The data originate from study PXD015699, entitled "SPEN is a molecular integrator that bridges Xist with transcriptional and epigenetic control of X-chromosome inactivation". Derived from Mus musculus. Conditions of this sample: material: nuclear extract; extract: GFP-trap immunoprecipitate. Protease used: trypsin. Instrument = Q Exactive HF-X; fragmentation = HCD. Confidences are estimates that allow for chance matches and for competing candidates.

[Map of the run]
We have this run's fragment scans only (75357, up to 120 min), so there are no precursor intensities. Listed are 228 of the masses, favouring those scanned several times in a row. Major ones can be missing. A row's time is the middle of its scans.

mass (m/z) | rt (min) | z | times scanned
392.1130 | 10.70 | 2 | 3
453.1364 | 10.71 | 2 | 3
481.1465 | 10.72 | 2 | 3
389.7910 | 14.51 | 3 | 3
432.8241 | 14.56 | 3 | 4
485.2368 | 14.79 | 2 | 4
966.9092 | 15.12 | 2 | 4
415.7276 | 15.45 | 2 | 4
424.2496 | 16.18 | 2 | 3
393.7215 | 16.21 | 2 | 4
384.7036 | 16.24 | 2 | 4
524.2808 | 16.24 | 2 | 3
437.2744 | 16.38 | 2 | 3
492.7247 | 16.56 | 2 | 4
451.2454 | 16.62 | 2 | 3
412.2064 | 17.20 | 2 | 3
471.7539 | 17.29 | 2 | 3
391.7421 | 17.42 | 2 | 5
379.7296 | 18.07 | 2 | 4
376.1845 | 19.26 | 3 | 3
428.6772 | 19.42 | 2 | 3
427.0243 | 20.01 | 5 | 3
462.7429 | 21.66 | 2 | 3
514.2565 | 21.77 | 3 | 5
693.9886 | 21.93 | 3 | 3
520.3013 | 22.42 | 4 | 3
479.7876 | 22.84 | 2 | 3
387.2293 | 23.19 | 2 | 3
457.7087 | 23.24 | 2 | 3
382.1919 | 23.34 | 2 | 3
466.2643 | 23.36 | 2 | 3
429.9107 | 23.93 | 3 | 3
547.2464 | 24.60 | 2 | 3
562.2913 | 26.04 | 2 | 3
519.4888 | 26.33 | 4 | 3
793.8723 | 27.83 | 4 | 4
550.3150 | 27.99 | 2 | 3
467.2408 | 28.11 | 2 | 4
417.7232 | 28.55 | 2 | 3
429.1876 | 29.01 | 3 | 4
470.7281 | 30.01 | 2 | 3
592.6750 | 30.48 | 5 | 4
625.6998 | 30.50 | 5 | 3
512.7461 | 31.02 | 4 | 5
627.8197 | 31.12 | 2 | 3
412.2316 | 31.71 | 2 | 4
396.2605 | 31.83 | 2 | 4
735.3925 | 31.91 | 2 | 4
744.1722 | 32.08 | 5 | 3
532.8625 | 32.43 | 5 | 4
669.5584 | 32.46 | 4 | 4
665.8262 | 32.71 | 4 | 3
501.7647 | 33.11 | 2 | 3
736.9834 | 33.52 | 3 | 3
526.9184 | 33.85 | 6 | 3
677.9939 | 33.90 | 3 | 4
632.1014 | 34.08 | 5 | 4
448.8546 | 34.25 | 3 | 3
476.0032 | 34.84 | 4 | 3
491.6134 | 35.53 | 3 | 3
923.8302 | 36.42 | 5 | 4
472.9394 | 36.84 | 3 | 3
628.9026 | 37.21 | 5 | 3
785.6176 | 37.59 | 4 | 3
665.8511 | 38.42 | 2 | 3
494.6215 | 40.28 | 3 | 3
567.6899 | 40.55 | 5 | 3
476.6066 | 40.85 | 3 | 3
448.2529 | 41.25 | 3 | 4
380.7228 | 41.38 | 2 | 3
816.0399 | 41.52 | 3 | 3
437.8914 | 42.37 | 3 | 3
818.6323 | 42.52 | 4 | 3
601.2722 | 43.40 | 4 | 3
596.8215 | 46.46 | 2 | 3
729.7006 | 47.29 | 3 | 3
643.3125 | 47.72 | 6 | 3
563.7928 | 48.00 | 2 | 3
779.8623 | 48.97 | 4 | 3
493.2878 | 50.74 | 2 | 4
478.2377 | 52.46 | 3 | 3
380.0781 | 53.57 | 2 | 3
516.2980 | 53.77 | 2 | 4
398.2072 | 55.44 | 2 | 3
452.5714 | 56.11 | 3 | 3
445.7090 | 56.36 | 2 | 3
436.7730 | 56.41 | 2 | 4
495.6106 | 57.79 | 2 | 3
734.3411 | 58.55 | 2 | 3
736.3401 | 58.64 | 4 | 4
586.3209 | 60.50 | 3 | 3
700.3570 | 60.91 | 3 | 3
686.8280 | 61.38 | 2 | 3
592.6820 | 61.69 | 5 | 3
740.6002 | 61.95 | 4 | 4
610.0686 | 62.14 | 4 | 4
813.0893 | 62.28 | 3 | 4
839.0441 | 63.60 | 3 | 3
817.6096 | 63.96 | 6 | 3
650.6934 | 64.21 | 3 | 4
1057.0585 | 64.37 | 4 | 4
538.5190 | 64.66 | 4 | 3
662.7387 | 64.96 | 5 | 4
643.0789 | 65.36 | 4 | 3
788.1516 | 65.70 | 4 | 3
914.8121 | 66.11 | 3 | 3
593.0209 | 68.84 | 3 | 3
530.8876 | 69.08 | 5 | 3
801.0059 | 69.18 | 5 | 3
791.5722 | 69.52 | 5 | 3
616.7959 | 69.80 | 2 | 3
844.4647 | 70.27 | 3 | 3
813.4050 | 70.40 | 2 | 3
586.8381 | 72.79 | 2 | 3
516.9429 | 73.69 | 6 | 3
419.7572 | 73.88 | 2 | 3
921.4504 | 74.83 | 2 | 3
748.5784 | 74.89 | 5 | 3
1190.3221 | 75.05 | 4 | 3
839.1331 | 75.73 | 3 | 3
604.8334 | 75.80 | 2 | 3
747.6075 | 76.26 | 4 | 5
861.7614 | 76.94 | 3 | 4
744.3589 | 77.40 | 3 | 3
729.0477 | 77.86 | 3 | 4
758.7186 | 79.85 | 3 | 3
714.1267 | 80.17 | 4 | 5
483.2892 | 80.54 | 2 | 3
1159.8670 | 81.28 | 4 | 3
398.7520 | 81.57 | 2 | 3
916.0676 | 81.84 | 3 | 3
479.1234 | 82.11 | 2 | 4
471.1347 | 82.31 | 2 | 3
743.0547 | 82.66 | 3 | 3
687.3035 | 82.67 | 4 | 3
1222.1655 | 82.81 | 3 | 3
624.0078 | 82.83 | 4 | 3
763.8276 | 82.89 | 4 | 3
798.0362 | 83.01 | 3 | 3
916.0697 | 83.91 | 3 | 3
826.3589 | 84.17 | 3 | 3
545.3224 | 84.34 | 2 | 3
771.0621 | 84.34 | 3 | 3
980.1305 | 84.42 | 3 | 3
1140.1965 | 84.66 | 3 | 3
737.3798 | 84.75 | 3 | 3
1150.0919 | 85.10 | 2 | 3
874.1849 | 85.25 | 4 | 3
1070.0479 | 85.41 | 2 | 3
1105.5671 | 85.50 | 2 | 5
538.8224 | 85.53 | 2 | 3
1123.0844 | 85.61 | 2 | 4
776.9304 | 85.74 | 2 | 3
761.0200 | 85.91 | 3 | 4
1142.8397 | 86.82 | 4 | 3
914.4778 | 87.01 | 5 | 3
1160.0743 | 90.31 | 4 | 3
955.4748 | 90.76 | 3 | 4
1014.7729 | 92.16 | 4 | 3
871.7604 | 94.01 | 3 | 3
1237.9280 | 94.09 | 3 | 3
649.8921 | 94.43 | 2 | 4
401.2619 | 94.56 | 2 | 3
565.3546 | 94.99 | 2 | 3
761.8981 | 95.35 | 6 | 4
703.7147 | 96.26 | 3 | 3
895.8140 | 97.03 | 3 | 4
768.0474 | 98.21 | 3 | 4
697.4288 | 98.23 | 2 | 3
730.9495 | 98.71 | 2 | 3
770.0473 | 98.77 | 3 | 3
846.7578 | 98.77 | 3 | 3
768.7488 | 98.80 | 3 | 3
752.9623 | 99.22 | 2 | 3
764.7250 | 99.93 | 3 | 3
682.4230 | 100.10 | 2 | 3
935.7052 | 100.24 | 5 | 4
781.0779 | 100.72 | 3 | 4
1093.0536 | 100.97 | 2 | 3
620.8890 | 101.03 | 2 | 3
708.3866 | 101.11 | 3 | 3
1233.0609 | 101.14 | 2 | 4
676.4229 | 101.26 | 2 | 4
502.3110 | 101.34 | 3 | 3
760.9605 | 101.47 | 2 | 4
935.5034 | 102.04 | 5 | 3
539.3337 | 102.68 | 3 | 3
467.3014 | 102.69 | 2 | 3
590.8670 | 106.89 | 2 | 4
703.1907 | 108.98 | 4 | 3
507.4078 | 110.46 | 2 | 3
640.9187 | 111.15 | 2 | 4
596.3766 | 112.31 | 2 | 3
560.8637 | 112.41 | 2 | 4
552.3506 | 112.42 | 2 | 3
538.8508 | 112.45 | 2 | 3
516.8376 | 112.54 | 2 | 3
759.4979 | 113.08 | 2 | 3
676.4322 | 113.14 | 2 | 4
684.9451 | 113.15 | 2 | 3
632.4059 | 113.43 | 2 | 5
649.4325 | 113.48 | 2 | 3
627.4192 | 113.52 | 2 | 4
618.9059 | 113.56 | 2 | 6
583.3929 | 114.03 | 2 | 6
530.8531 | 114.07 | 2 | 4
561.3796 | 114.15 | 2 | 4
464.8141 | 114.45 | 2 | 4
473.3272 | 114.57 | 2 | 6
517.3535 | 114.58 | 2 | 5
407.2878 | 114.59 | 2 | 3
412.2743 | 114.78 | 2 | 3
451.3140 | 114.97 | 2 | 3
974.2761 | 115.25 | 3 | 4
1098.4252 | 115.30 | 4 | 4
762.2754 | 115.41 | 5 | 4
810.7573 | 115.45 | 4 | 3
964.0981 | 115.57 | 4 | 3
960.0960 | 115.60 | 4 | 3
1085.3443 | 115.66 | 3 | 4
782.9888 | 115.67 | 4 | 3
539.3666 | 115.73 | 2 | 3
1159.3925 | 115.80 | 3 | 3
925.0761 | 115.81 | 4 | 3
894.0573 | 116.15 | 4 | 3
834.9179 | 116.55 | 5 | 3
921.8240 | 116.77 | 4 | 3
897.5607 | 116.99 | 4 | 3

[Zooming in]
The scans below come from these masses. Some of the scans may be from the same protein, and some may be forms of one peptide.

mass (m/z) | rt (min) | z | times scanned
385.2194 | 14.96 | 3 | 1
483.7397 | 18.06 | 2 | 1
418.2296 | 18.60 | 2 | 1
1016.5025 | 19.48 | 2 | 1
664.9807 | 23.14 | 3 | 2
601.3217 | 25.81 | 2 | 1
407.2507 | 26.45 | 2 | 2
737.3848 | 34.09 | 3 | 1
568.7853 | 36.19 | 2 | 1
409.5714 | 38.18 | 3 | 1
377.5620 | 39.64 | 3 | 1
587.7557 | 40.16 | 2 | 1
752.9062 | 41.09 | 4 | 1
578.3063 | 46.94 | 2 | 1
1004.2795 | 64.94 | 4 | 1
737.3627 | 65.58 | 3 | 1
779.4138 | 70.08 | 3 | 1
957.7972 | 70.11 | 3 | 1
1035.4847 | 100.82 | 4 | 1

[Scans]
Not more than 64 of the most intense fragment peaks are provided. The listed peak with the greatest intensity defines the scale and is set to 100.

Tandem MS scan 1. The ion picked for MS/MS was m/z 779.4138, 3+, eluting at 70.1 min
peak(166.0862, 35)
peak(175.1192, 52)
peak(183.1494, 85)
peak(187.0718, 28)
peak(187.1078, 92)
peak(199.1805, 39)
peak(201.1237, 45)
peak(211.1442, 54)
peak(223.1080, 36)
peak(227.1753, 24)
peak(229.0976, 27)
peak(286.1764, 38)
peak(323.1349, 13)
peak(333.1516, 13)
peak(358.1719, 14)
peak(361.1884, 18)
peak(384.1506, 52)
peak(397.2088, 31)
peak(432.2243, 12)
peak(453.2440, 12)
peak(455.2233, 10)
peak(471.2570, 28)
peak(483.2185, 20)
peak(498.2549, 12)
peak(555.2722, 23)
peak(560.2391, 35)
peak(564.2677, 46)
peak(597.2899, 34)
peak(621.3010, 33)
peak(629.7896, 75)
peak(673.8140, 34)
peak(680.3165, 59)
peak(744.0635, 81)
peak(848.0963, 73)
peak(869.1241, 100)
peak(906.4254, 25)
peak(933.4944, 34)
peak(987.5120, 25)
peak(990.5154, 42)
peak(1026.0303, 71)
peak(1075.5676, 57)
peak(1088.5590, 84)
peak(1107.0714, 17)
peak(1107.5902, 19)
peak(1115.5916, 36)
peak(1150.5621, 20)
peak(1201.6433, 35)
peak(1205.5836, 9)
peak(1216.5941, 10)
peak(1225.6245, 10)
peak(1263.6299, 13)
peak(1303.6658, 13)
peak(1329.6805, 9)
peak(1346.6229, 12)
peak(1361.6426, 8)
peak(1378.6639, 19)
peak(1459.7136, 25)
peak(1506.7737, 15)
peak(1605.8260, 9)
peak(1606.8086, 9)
Peak labels:
y8 906.4254
y10 +LM 1150.5621
y11 +L 1263.6299
y12 +D 1378.6639
y14 +VK 1605.8260
y16++ +FI 933.4944
y17++ +N 990.5154
y18++ +A 1026.0303
y19++ +V 1075.5676
b2 +SV 187.1078
b3 +V 286.1764
b5 +AN 471.2570
y12-NH3 1361.6426
b5-H2O 453.2440
int VANF 432.2243
Interpretation: SVVANFIVKDLLMNDRSTGEK
Match confidence: confident

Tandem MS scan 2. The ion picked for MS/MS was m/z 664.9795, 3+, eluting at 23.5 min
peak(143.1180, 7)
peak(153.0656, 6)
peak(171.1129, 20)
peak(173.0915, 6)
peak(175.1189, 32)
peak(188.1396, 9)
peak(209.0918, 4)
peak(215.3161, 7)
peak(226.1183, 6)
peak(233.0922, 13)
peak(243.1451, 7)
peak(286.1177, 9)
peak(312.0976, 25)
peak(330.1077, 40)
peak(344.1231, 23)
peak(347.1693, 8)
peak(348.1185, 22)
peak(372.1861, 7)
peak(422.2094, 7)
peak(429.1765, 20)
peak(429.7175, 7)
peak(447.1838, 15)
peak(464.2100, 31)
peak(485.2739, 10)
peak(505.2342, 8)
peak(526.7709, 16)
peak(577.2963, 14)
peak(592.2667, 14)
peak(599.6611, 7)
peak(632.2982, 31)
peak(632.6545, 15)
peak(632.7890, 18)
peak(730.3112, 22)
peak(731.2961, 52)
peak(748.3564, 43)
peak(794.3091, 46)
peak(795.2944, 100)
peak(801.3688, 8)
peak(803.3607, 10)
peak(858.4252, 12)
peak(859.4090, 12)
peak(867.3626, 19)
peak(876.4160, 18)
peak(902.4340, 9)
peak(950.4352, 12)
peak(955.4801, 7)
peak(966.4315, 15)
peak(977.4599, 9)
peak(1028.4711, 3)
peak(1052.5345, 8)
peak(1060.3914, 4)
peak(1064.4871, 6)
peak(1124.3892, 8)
Peak labels:
y1 +R 175.1189
y4 +SSD 464.2100
y5 +I 577.2963
y7 +GN 748.3564
y8 +Q 876.4160
y9 +T 977.4599
y10 +S 1064.4871
b2 +NK 243.1451
b3 +E 372.1861
b4 +I 485.2739
b7 +NSD 801.3688
y4-NH3 447.1838
b2-NH3 226.1183
Interpretation: NKEINSDQSTQGNISSDR
Match confidence: confident

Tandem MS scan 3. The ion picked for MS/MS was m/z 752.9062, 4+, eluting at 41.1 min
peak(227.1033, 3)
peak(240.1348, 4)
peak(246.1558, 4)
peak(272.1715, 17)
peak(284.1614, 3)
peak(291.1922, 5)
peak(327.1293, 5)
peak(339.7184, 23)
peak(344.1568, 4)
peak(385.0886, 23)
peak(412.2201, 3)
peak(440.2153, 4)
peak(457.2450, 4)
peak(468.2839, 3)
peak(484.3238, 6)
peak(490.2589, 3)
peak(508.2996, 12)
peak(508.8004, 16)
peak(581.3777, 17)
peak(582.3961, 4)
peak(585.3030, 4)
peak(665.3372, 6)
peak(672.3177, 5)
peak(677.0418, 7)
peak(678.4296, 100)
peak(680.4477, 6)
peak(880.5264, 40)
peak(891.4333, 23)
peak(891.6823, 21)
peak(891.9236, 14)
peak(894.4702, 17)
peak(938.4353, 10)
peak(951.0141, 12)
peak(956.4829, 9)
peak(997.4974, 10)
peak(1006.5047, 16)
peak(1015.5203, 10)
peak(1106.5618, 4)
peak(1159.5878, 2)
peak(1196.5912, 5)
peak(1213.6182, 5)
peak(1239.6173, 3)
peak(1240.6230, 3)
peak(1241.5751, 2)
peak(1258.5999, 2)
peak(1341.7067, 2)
Peak labels:
y4 484.3238
y5 +P 581.3777
y5++ 291.1922
y6 +P 678.4296
y6++ 339.7184
y8 +TT 880.5264
b3 +QSQ 344.1568
b4 +I 457.2450
b5 +Q 585.3030
b11 1213.6182
b12 +K 1341.7067
b20++ 1015.5203
b3-NH3 327.1293
b4-NH3 440.2153
b9-NH3 997.4974
b11-NH3 1196.5912
b19-NH3++ 956.4829
b20-H2O++ 1006.5047
b22-H2O++ 1106.5618
Interpretation: QSQIQKEATAQKPTASSGSTVTTPPPLVR
Match confidence: fairly confident

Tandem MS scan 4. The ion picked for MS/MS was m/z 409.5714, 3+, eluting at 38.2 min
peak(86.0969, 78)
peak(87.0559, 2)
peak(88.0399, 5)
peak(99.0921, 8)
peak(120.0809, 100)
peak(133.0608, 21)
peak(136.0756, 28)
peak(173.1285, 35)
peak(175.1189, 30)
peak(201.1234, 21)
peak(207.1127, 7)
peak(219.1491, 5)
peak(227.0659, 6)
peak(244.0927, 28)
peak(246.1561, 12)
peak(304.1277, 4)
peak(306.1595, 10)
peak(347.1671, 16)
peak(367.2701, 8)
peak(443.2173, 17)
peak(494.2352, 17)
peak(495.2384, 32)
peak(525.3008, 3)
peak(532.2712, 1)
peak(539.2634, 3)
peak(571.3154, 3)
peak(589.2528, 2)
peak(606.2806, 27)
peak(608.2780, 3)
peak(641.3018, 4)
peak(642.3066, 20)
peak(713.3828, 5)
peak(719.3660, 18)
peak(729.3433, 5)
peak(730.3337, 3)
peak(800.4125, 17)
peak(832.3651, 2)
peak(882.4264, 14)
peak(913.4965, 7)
Peak labels: -
Interpretation: no confident match

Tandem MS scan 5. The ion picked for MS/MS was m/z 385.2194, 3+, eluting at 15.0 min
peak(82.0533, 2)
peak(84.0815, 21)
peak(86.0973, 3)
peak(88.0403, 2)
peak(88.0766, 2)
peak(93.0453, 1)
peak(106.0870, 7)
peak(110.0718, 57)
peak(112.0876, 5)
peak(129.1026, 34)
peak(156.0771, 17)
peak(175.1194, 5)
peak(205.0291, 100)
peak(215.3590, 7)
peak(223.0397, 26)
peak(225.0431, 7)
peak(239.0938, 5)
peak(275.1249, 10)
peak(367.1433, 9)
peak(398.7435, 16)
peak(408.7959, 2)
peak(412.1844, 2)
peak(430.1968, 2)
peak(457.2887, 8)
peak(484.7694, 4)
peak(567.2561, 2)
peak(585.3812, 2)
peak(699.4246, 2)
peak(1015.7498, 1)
Peak labels:
y4 457.2887
y5 +K 585.3812
y6 +N 699.4246
y7++ +P 398.7435
y9++ +GD 484.7694
y1-H2O 129.1026
immonium K-NH3 84.0815
immonium D 88.0403
immonium R-NH3 112.0876
Interpretation: GKGDPNKPRGK
Match confidence: fairly confident

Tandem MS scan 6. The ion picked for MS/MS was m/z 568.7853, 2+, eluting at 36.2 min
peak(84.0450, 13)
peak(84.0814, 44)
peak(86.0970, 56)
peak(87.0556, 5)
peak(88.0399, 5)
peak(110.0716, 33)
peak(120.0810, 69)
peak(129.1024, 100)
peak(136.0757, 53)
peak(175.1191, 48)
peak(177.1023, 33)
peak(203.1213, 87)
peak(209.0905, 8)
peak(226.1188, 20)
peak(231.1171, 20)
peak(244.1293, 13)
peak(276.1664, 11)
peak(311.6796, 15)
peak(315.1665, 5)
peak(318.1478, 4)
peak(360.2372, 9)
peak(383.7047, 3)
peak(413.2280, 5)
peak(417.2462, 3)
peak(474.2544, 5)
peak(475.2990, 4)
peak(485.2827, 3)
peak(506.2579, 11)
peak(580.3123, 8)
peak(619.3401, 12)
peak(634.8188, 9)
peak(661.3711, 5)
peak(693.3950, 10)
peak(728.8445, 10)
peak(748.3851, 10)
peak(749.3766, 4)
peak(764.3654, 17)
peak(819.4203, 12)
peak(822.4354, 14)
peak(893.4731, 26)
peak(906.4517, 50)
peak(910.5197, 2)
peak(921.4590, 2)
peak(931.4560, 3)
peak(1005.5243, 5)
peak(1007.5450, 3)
Peak labels:
y1 +R 175.1191
y2 +T 276.1664
y4 +TE 506.2579
y5 +I 619.3401
y6 +E 748.3851
y7 +A 819.4203
y8 +S 906.4517
y9 +V 1005.5243
b2 +MV 231.1171
b3 +S 318.1478
a2 203.1213
immonium E-H2O 84.0450
immonium L/I 86.0970
Interpretation: MVSAEITETR
Match confidence: confident

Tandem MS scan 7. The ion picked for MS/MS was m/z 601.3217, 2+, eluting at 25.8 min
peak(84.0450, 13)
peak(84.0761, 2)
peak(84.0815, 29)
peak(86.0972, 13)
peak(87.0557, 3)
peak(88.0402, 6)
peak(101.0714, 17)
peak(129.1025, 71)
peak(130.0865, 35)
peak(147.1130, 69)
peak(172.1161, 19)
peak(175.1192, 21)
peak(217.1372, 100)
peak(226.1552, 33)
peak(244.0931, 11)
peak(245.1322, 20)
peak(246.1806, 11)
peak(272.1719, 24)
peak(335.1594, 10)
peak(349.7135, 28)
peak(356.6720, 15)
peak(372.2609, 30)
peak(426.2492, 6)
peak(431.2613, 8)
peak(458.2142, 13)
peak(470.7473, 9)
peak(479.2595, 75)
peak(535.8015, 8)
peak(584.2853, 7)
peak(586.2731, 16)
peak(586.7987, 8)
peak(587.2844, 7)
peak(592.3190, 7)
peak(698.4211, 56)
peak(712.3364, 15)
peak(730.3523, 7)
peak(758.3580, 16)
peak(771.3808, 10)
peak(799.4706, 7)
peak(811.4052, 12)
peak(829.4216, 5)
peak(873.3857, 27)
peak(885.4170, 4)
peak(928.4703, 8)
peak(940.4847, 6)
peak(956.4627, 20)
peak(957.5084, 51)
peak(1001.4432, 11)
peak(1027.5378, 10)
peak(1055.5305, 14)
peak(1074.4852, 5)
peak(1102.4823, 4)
Peak labels:
y1 +K 147.1130
y2 +V 246.1806
y4 +NA 431.2613
y9 957.5084
y9++ 479.2595
y10++ +L 535.8015
b2 +ML 245.1322
b7 771.3808
b8 +N 885.4170
b9 +A 956.4627
b10 +V 1055.5305
y1-H2O 129.1025
y1-NH3 130.0865
y9-NH3 940.4847
y9-NH3++ 470.7473
a2 217.1372
a9 928.4703
a10 1027.5378
parent-H2O++ 592.3190
immonium K-NH3 84.0815
immonium L/I 86.0972
immonium N 87.0557
immonium D 88.0402
Interpretation: MLPGRTDNAVK
Match confidence: confident
Probably co-isolated: RWDQTADQTPGATPKK (3+), giving y3 372.2609, b3 458.2142, b4 586.2731, y7 698.4211, b6 758.3580, y8 799.4706, b7 873.3857, b8 1001.4432

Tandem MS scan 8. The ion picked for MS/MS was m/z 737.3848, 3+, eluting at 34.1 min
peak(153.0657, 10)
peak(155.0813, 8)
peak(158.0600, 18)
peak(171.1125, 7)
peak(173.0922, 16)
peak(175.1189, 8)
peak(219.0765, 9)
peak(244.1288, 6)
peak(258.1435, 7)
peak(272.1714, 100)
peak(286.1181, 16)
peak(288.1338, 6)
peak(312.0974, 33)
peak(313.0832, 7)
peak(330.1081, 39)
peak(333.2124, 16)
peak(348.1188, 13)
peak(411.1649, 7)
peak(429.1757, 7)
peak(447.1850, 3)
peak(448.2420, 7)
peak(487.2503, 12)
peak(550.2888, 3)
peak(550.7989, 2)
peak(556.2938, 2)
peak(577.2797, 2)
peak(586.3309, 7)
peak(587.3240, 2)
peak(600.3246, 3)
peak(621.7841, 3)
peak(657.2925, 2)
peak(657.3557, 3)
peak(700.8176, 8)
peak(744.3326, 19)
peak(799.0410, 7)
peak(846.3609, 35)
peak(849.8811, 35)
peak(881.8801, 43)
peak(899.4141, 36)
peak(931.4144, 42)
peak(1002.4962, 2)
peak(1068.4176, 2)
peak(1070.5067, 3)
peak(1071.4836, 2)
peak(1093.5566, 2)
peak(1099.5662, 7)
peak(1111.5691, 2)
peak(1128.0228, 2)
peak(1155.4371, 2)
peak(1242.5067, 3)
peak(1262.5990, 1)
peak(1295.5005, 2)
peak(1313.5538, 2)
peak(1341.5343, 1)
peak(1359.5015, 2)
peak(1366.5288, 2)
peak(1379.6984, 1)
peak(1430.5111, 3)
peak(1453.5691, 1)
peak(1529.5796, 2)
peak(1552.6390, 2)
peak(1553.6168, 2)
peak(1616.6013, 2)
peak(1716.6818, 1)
Peak labels:
y4 487.2503
y5 +L 600.3246
y9 1002.4962
y10 +P 1099.5662
y10++ 550.2888
b2 +DK 244.1288
b3++ +T 173.0922
b9 1111.5691
b9++ 556.2938
y2-NH3 258.1435
Interpretation: DKTPLHQKYPSSEVLPDQK
Match confidence: fairly confident

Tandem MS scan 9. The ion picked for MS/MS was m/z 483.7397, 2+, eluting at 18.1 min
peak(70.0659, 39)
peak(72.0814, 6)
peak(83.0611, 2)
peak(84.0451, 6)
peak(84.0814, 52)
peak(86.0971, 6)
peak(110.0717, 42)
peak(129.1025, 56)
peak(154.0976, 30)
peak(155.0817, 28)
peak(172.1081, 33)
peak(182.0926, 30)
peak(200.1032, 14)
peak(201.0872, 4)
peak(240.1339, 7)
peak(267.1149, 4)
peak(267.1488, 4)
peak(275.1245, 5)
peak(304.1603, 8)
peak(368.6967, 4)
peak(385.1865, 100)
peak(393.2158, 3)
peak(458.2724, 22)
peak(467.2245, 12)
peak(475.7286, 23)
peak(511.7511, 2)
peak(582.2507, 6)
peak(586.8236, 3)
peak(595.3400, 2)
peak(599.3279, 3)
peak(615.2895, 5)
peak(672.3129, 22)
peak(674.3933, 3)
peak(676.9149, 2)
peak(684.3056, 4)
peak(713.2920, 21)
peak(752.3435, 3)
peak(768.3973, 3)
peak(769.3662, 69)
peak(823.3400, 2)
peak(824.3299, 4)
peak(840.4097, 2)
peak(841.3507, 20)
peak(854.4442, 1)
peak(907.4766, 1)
Peak labels: -
Interpretation: unidentified

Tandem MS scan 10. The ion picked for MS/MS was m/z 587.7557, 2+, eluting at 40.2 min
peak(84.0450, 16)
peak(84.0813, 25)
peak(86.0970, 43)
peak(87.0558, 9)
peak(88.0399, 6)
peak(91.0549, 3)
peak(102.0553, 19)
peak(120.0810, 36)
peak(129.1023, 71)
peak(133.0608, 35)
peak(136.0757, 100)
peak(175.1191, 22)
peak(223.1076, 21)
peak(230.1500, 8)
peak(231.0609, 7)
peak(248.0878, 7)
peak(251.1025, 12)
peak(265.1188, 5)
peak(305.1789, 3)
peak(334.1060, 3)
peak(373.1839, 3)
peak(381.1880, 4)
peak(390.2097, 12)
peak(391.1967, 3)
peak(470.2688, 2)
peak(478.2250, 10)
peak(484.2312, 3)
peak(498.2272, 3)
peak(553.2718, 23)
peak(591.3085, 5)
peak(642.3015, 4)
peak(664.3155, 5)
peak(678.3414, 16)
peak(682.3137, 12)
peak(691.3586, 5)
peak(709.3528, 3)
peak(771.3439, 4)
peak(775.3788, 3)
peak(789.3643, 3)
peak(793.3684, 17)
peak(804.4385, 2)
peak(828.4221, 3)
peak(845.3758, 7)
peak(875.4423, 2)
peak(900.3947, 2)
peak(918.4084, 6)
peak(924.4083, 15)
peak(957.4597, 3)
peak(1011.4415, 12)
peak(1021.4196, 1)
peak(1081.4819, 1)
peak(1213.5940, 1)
Peak labels:
y1 +R 175.1191
y3 +SE 391.1967
y4 +S 478.2250
y5 +L 591.3085
y6 +S 678.3414
y7 +D 793.3684
y8 +M 924.4083
y9 +S 1011.4415
b2 +YS 251.1025
y3-H2O 373.1839
a2 223.1076
int SMD 334.1060
immonium E-H2O 84.0450
immonium L/I 86.0970
immonium D 88.0399
immonium E 102.0553
immonium Y 136.0757
Interpretation: YSMDSLSSER
Match confidence: confident
Probably co-isolated: RLAETQEEISAEVSAK (3+), giving b4 470.2688, y7 691.3586, b7 828.4221, b8 957.4597

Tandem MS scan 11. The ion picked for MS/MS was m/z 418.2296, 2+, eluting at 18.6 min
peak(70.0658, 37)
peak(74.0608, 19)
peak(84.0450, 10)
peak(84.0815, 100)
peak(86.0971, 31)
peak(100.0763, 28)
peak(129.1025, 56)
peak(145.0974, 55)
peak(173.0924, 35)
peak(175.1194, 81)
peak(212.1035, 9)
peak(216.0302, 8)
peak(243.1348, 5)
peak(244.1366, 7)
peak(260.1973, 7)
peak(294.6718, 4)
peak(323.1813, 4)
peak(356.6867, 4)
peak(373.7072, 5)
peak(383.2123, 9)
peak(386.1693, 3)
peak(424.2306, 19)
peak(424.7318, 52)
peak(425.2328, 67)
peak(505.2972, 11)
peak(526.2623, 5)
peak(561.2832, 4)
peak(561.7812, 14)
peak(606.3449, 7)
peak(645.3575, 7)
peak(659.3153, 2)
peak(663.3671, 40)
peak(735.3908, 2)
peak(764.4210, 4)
Peak labels:
y2 +LK 260.1973
y5 +ASS 505.2972
y6 +T 606.3449
y7 +G 663.3671
y8 +T 764.4210
b2 +AT 173.0924
y1-H2O 129.1025
y6-H2O++ 294.6718
y7-H2O 645.3575
y7-H2O++ 323.1813
y8-H2O++ 373.7072
b3-H2O 212.1035
a2 145.0974
immonium T 74.0608
immonium K-NH3 84.0815
immonium L/I 86.0971
Interpretation: ATGTASSLK
Match confidence: confident

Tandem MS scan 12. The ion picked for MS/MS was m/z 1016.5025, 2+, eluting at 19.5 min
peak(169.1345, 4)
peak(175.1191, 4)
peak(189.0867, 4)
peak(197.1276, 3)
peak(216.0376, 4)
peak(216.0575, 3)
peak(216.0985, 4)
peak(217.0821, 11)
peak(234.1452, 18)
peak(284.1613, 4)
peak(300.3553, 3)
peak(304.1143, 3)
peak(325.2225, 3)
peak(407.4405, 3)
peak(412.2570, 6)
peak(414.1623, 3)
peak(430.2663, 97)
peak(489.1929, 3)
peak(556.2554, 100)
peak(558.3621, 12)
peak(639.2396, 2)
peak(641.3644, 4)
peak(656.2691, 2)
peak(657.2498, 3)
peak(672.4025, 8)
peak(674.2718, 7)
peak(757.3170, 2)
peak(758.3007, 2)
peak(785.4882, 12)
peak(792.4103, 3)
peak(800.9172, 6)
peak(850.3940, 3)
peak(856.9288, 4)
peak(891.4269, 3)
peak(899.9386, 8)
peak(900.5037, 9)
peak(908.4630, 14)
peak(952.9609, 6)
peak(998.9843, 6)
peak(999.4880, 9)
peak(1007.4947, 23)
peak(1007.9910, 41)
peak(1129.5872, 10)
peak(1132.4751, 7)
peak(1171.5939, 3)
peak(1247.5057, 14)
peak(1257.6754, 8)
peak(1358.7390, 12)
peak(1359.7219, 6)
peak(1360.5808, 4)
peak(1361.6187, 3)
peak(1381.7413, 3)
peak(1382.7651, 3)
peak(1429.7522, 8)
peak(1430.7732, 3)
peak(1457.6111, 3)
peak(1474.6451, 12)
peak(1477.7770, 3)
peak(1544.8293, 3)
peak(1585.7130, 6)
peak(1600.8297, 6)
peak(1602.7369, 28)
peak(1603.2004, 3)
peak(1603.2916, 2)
Peak labels:
y2 +SK 234.1452
y4 +PV 430.2663
y5 +K 558.3621
y6 +N 672.4025
y7 +L 785.4882
y8 +D 900.5037
y10 +ND 1129.5872
y11 +K 1257.6754
y12 +T 1358.7390
y13 +A 1429.7522
y15 +GN 1600.8297
y15++ 800.9172
y17++ +SQ 908.4630
b2 +SE 217.0821
b3 +S 304.1143
b5 +QG 489.1929
b7 +NA 674.2718
b11 1132.4751
b12 +D 1247.5057
b13 +L 1360.5808
b14 +N 1474.6451
b15 +K 1602.7369
b16++ +P 850.3940
b17++ +V 899.9386
y4-H2O 412.2570
y15-NH3++ 792.4103
b4-H2O 414.1623
b7-H2O 656.2691
b7-NH3 657.2498
b8-H2O 757.3170
b8-NH3 758.3007
b14-NH3 1457.6111
b15-NH3 1585.7130
b17-NH3++ 891.4269
a2 189.0867
parent-H2O++ 1007.4947
parent-NH3++ 1007.9910
int PV-CO 169.1345
int PV 197.1276
int SQ 216.0985
int PVS 284.1613
int KPV 325.2225
Interpretation: SESQGNATKNDDLNKPVSK
Match confidence: confident

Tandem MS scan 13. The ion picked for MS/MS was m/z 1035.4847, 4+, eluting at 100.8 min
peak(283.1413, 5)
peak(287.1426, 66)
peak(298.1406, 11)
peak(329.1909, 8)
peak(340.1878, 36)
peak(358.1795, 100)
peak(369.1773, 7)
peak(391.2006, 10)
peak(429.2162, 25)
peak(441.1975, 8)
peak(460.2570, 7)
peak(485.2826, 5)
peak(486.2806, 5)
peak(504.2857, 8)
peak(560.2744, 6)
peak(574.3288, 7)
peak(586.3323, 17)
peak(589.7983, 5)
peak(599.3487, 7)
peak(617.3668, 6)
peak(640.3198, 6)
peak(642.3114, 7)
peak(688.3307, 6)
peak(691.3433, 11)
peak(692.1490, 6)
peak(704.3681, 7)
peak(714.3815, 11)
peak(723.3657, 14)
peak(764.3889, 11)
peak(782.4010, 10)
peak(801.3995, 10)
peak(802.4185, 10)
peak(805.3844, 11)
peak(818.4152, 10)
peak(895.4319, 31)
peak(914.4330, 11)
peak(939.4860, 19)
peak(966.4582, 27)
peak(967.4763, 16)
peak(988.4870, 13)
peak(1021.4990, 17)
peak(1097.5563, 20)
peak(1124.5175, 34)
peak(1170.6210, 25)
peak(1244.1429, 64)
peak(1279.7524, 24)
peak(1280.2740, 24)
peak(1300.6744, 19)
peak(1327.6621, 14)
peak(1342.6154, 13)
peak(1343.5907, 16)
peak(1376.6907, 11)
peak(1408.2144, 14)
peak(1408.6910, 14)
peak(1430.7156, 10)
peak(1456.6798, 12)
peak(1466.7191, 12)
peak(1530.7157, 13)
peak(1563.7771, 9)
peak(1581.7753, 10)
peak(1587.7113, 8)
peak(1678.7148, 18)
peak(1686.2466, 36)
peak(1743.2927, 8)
Peak labels:
y5 574.3288
y29++ 1686.2466
y29+++ 1124.5175
b2 +[Acetyl]-MI 287.1426
b3 +A 358.1795
b4 +A 429.2162
b12 1342.6154
int APE 298.1406
int PEI 340.1878
int AAPE 369.1773
int PTDFNL 688.3307
Interpretation: [Acetyl]-MIAAPEIPTDFNLLQESETHFSSDTDFEDIEGKNQK
Match confidence: tentative

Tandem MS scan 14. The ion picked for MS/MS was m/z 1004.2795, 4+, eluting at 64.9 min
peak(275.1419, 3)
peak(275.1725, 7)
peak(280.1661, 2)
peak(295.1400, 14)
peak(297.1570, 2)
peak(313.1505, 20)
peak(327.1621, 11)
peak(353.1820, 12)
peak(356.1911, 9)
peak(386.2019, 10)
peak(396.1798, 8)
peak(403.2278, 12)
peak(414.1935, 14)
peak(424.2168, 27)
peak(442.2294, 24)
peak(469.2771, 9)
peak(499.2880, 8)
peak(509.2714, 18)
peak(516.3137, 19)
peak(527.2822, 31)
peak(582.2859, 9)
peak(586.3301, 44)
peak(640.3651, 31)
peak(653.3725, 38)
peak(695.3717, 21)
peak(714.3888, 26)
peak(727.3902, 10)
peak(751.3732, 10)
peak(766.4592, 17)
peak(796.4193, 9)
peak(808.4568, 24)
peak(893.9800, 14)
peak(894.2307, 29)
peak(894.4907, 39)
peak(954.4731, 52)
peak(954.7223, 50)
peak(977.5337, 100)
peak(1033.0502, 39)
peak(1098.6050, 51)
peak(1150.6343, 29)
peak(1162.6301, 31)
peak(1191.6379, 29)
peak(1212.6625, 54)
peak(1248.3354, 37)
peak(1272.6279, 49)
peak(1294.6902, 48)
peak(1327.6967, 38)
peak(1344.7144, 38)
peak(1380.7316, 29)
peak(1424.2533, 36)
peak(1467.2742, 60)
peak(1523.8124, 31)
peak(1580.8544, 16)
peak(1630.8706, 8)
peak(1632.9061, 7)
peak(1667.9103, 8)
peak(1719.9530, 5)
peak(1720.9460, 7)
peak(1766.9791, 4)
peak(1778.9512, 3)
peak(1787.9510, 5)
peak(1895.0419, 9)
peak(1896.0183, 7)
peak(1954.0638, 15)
Peak labels:
y2 +QK 275.1725
y3 +Q 403.2278
y4 +L 516.3137
y5 +H 653.3725
y6 +I 766.4592
y9 +QQQ 1150.6343
y13 1632.9061
y14 +S 1719.9530
y16 +PH 1954.0638
y16++ 977.5337
y20++ 1212.6625
y22++ +TY 1344.7144
y25++ +SSA 1467.2742
y26++ +I 1523.8124
y28++ +TL 1630.8706
y31+++ +PSQ 1191.6379
b5 442.2294
y3-NH3 386.2019
y4-NH3 499.2880
y11-NH3++ 695.3717
y13-NH3++ 808.4568
y17-NH3++ 1033.0502
b4-H2O 353.1820
b5-H2O 424.2168
int PSQ-H2O 295.1400
int PSQ 313.1505
int PSQTL 527.2822
int PAPSQT 582.2859
int PSQTLI 640.3651
y14 iso1 1720.9460
Interpretation: TATPAPSQTLISSATYTQIQPHSLIQQQQQIHLQQK
Match confidence: fairly confident

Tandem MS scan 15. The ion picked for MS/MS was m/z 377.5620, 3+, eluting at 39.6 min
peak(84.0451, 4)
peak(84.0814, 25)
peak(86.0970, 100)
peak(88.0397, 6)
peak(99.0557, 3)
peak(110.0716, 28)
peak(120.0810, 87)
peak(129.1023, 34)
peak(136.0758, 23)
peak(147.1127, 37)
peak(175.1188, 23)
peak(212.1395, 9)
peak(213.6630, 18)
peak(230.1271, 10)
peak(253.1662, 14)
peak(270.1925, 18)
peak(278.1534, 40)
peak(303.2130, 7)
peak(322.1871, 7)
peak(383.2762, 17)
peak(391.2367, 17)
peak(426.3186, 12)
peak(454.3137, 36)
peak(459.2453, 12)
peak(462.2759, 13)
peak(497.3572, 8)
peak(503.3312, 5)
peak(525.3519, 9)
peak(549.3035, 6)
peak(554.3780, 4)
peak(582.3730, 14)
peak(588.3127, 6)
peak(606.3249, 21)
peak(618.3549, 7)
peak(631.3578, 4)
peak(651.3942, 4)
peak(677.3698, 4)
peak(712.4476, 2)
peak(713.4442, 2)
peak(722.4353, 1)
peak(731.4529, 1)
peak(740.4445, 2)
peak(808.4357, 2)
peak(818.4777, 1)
Peak labels:
y1 +K 147.1127
y2 +M 278.1534
y3 +I 391.2367
y4 +A 462.2759
y5 +S 549.3035
y6 +G 606.3249
y7 +A 677.3698
b2 +LR 270.1925
b3 +L 383.2762
b4 +A 454.3137
b5 +A 525.3519
b6 +G 582.3730
b8 +SA 740.4445
y1-H2O 129.1023
y6-H2O 588.3127
b2-NH3 253.1662
b7-H2O 651.3942
b8-H2O 722.4353
a4 426.3186
a5 497.3572
a6 554.3780
a8 712.4476
immonium K-NH3 84.0814
immonium L/I 86.0970
Interpretation: LRLAAGSAIMK
Match confidence: confident

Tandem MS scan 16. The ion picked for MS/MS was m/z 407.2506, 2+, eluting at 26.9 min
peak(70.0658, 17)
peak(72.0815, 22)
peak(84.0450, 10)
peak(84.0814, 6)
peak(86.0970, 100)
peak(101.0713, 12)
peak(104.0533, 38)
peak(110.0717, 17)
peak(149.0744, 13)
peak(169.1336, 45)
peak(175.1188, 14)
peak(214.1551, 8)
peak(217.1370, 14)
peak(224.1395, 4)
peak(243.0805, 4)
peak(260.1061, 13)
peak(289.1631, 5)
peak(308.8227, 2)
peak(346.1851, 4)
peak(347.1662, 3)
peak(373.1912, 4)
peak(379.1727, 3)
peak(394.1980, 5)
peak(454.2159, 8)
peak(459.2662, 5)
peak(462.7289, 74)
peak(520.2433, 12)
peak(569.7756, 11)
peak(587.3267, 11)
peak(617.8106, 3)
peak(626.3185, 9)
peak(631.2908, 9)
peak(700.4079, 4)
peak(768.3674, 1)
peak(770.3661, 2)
Peak labels:
y1 +R 175.1188
y4 +NAV 459.2662
y5 +Q 587.3267
y6 +L 700.4079
immonium V 72.0815
immonium Q-NH3 84.0450
immonium L/I 86.0970
immonium Q 101.0713
Interpretation: ILQNAVR
Match confidence: tentative
Alternative assignments: LLQNVAR (doubtful)

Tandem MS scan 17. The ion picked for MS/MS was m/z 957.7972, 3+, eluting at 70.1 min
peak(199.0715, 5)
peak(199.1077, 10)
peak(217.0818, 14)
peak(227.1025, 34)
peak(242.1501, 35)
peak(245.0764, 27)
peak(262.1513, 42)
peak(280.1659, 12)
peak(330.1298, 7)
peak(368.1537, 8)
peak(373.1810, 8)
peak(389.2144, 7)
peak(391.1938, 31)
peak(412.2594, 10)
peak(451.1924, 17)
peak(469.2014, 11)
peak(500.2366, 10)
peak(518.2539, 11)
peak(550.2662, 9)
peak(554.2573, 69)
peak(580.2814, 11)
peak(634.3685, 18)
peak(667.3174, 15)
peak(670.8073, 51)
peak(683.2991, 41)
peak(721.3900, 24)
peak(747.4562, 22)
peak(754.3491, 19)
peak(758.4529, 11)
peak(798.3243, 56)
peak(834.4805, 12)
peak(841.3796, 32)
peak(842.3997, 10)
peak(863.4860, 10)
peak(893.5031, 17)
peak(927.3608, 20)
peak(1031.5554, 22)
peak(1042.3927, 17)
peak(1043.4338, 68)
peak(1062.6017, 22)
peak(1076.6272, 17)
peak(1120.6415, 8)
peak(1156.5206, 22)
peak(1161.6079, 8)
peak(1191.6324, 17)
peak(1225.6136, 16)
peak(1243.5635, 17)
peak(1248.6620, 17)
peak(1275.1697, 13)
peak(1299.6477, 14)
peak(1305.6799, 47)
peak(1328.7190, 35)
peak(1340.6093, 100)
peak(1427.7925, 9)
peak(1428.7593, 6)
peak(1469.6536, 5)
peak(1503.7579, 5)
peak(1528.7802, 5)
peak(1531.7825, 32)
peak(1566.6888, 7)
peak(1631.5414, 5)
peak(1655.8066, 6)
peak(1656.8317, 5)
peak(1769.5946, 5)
Peak labels:
y6 580.2814
y7 +S 667.3174
y8 +S 754.3491
y9 +S 841.3796
y11 +SD 1043.4338
y12 +L 1156.5206
y13 +S 1243.5635
y14 +P 1340.6093
y14++ 670.8073
y15 +E 1469.6536
y16 +P 1566.6888
b6 634.3685
b7 +L 747.4562
b8 +S 834.4805
b10 +LD 1062.6017
b11 +E 1191.6324
b12 +G 1248.6620
b13 +G 1305.6799
b15 +PE 1531.7825
int PE-CO 199.1077
int DE-CO 217.0818
int PE 227.1025
int QL 242.1501
int DE 245.0764
int PSLSD 500.2366
Interpretation: AQLLHALSLDEGGPEPSLSDSSSGGSFGR
Match confidence: confident

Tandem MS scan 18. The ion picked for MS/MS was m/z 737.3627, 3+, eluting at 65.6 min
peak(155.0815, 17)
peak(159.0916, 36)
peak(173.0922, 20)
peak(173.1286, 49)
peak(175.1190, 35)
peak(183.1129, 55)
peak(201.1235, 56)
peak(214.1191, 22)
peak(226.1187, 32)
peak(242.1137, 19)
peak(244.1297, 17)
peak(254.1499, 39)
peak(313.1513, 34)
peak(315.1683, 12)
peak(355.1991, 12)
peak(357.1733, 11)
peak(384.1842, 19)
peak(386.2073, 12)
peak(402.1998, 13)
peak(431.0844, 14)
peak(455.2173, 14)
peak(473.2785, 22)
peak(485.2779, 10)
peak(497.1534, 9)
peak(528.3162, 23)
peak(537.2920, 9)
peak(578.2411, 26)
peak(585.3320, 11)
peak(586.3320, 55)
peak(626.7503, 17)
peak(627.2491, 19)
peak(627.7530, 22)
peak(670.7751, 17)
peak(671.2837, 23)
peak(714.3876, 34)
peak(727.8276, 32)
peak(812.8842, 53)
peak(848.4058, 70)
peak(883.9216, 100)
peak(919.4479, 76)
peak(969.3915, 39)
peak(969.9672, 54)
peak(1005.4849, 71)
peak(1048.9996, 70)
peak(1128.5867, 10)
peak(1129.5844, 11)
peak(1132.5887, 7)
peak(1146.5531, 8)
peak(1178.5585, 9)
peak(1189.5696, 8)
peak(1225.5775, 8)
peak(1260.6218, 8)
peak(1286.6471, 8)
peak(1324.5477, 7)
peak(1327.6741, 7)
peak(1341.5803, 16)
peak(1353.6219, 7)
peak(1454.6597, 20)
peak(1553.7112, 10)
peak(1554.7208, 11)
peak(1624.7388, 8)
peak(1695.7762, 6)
Peak labels:
y11 1341.5803
y11++ 671.2837
y12 +L 1454.6597
y12++ 727.8276
y13 +V 1553.7112
y14++ +A 812.8842
y15++ +A 848.4058
y16++ +A 883.9216
y17++ +A 919.4479
y18++ +T 969.9672
y19++ +A 1005.4849
y20++ +S 1048.9996
b2 +IS 201.1235
y11-NH3 1324.5477
b2-H2O 183.1129
b3-H2O 254.1499
b4-H2O 355.1991
a2 173.1286
int AT-H2O 155.0815
int AT 173.0922
int AAA 214.1191
int ATA-H2O 226.1187
int ATA 244.1297
int ATAA 315.1683
y13 iso1 1554.7208
Interpretation: ISATAAAAVLSRE[Dehydrated]PYM[Oxidation]CVQCK
Match confidence: doubtful
Alternative assignments: ISATAAAAVLS[Dehydrated]REPYM[Oxidation]CVQCK (doubtful)

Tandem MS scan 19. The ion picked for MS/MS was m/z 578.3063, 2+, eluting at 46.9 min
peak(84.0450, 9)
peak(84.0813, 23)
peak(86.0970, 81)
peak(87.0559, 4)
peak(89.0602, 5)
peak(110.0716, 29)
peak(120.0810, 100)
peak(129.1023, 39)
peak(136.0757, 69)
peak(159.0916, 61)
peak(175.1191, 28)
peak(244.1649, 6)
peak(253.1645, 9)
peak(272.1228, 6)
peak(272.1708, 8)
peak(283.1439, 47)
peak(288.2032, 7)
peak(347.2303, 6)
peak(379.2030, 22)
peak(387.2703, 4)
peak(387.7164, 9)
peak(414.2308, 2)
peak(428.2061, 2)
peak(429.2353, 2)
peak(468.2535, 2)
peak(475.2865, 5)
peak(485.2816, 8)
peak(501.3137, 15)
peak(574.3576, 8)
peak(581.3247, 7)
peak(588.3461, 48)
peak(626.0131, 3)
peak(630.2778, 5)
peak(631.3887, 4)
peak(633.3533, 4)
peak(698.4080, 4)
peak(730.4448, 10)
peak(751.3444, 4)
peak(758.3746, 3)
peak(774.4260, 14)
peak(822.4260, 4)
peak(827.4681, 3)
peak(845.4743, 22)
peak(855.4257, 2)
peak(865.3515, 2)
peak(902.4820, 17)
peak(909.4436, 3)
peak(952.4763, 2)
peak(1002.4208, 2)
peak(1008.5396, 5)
Peak labels:
y3 +TVK 347.2303
y4 +Q 475.2865
y5 +V 574.3576
y7 +GV 730.4448
y8 +D 845.4743
y9 +Y 1008.5396
y1-H2O 129.1023
y8-H2O 827.4681
a2 283.1439
int DGV 272.1228
immonium Q-NH3 84.0450
immonium K-NH3 84.0813
immonium F 120.0810
immonium Y 136.0757
Interpretation: FYDGVVQTVK
Match confidence: confident

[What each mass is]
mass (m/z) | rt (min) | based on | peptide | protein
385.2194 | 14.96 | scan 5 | GKGDPNKPRGK | Hmgb2
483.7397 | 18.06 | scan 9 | unassigned | -
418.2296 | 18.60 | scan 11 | ATGTASSLK | Gpkow
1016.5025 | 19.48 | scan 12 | SESQGNATKNDDLNKPVSK | Pds5a
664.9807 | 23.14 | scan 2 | NKEINSDQSTQGNISSDR | Pds5a
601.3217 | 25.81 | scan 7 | MLPGRTDNAVK | Mybl2
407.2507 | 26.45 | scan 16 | ILQNAVR (only a guess) | -
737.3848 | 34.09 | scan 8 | DKTPLHQKYPSSEVLPDQK | Mybl2
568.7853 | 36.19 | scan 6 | MVSAEITETR | Sde2
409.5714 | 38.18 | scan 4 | unassigned | -
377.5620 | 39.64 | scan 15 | LRLAAGSAIMK | Pds5a
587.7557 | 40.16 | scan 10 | YSMDSLSSER | Eomes
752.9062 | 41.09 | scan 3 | QSQIQKEATAQKPTASSGSTVTTPPPLVR | Gatad2a
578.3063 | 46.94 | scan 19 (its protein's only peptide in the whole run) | FYDGVVQTVK | Phf20 (rests on one peptide)
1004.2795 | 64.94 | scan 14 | TATPAPSQTLISSATYTQIQPHSLIQQQQQIHLQQK | Phc1
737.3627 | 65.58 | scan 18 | ISATAAAAVLSRE[Dehydrated]PYM[Oxidation]CVQCK (only a guess) | Gatad2a, if the peptide is right
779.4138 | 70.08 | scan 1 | SVVANFIVKDLLMNDRSTGEK | Pds5a
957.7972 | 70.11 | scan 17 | AQLLHALSLDEGGPEPSLSDSSSGGSFGR | N4bp3
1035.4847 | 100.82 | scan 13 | [Acetyl]-MIAAPEIPTDFNLLQESETHFSSDTDFEDIEGKNQK (uncertain) | Stag2, if the peptide is right

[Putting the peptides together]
- Scans 1, 2, 12 and 15: 4 peptides of Sister chromatid cohesion protein PDS5 homolog A (Pds5a, Q6A026). These scans cover residues 796-816, 887-897, 1217-1234 and 1274-1292 of its 1332 residues.
- Scans 7 and 8: 2 peptides of Myb-related protein B (Mybl2, P48972). These scans cover residues 163-173 and 495-513 of its 704 residues.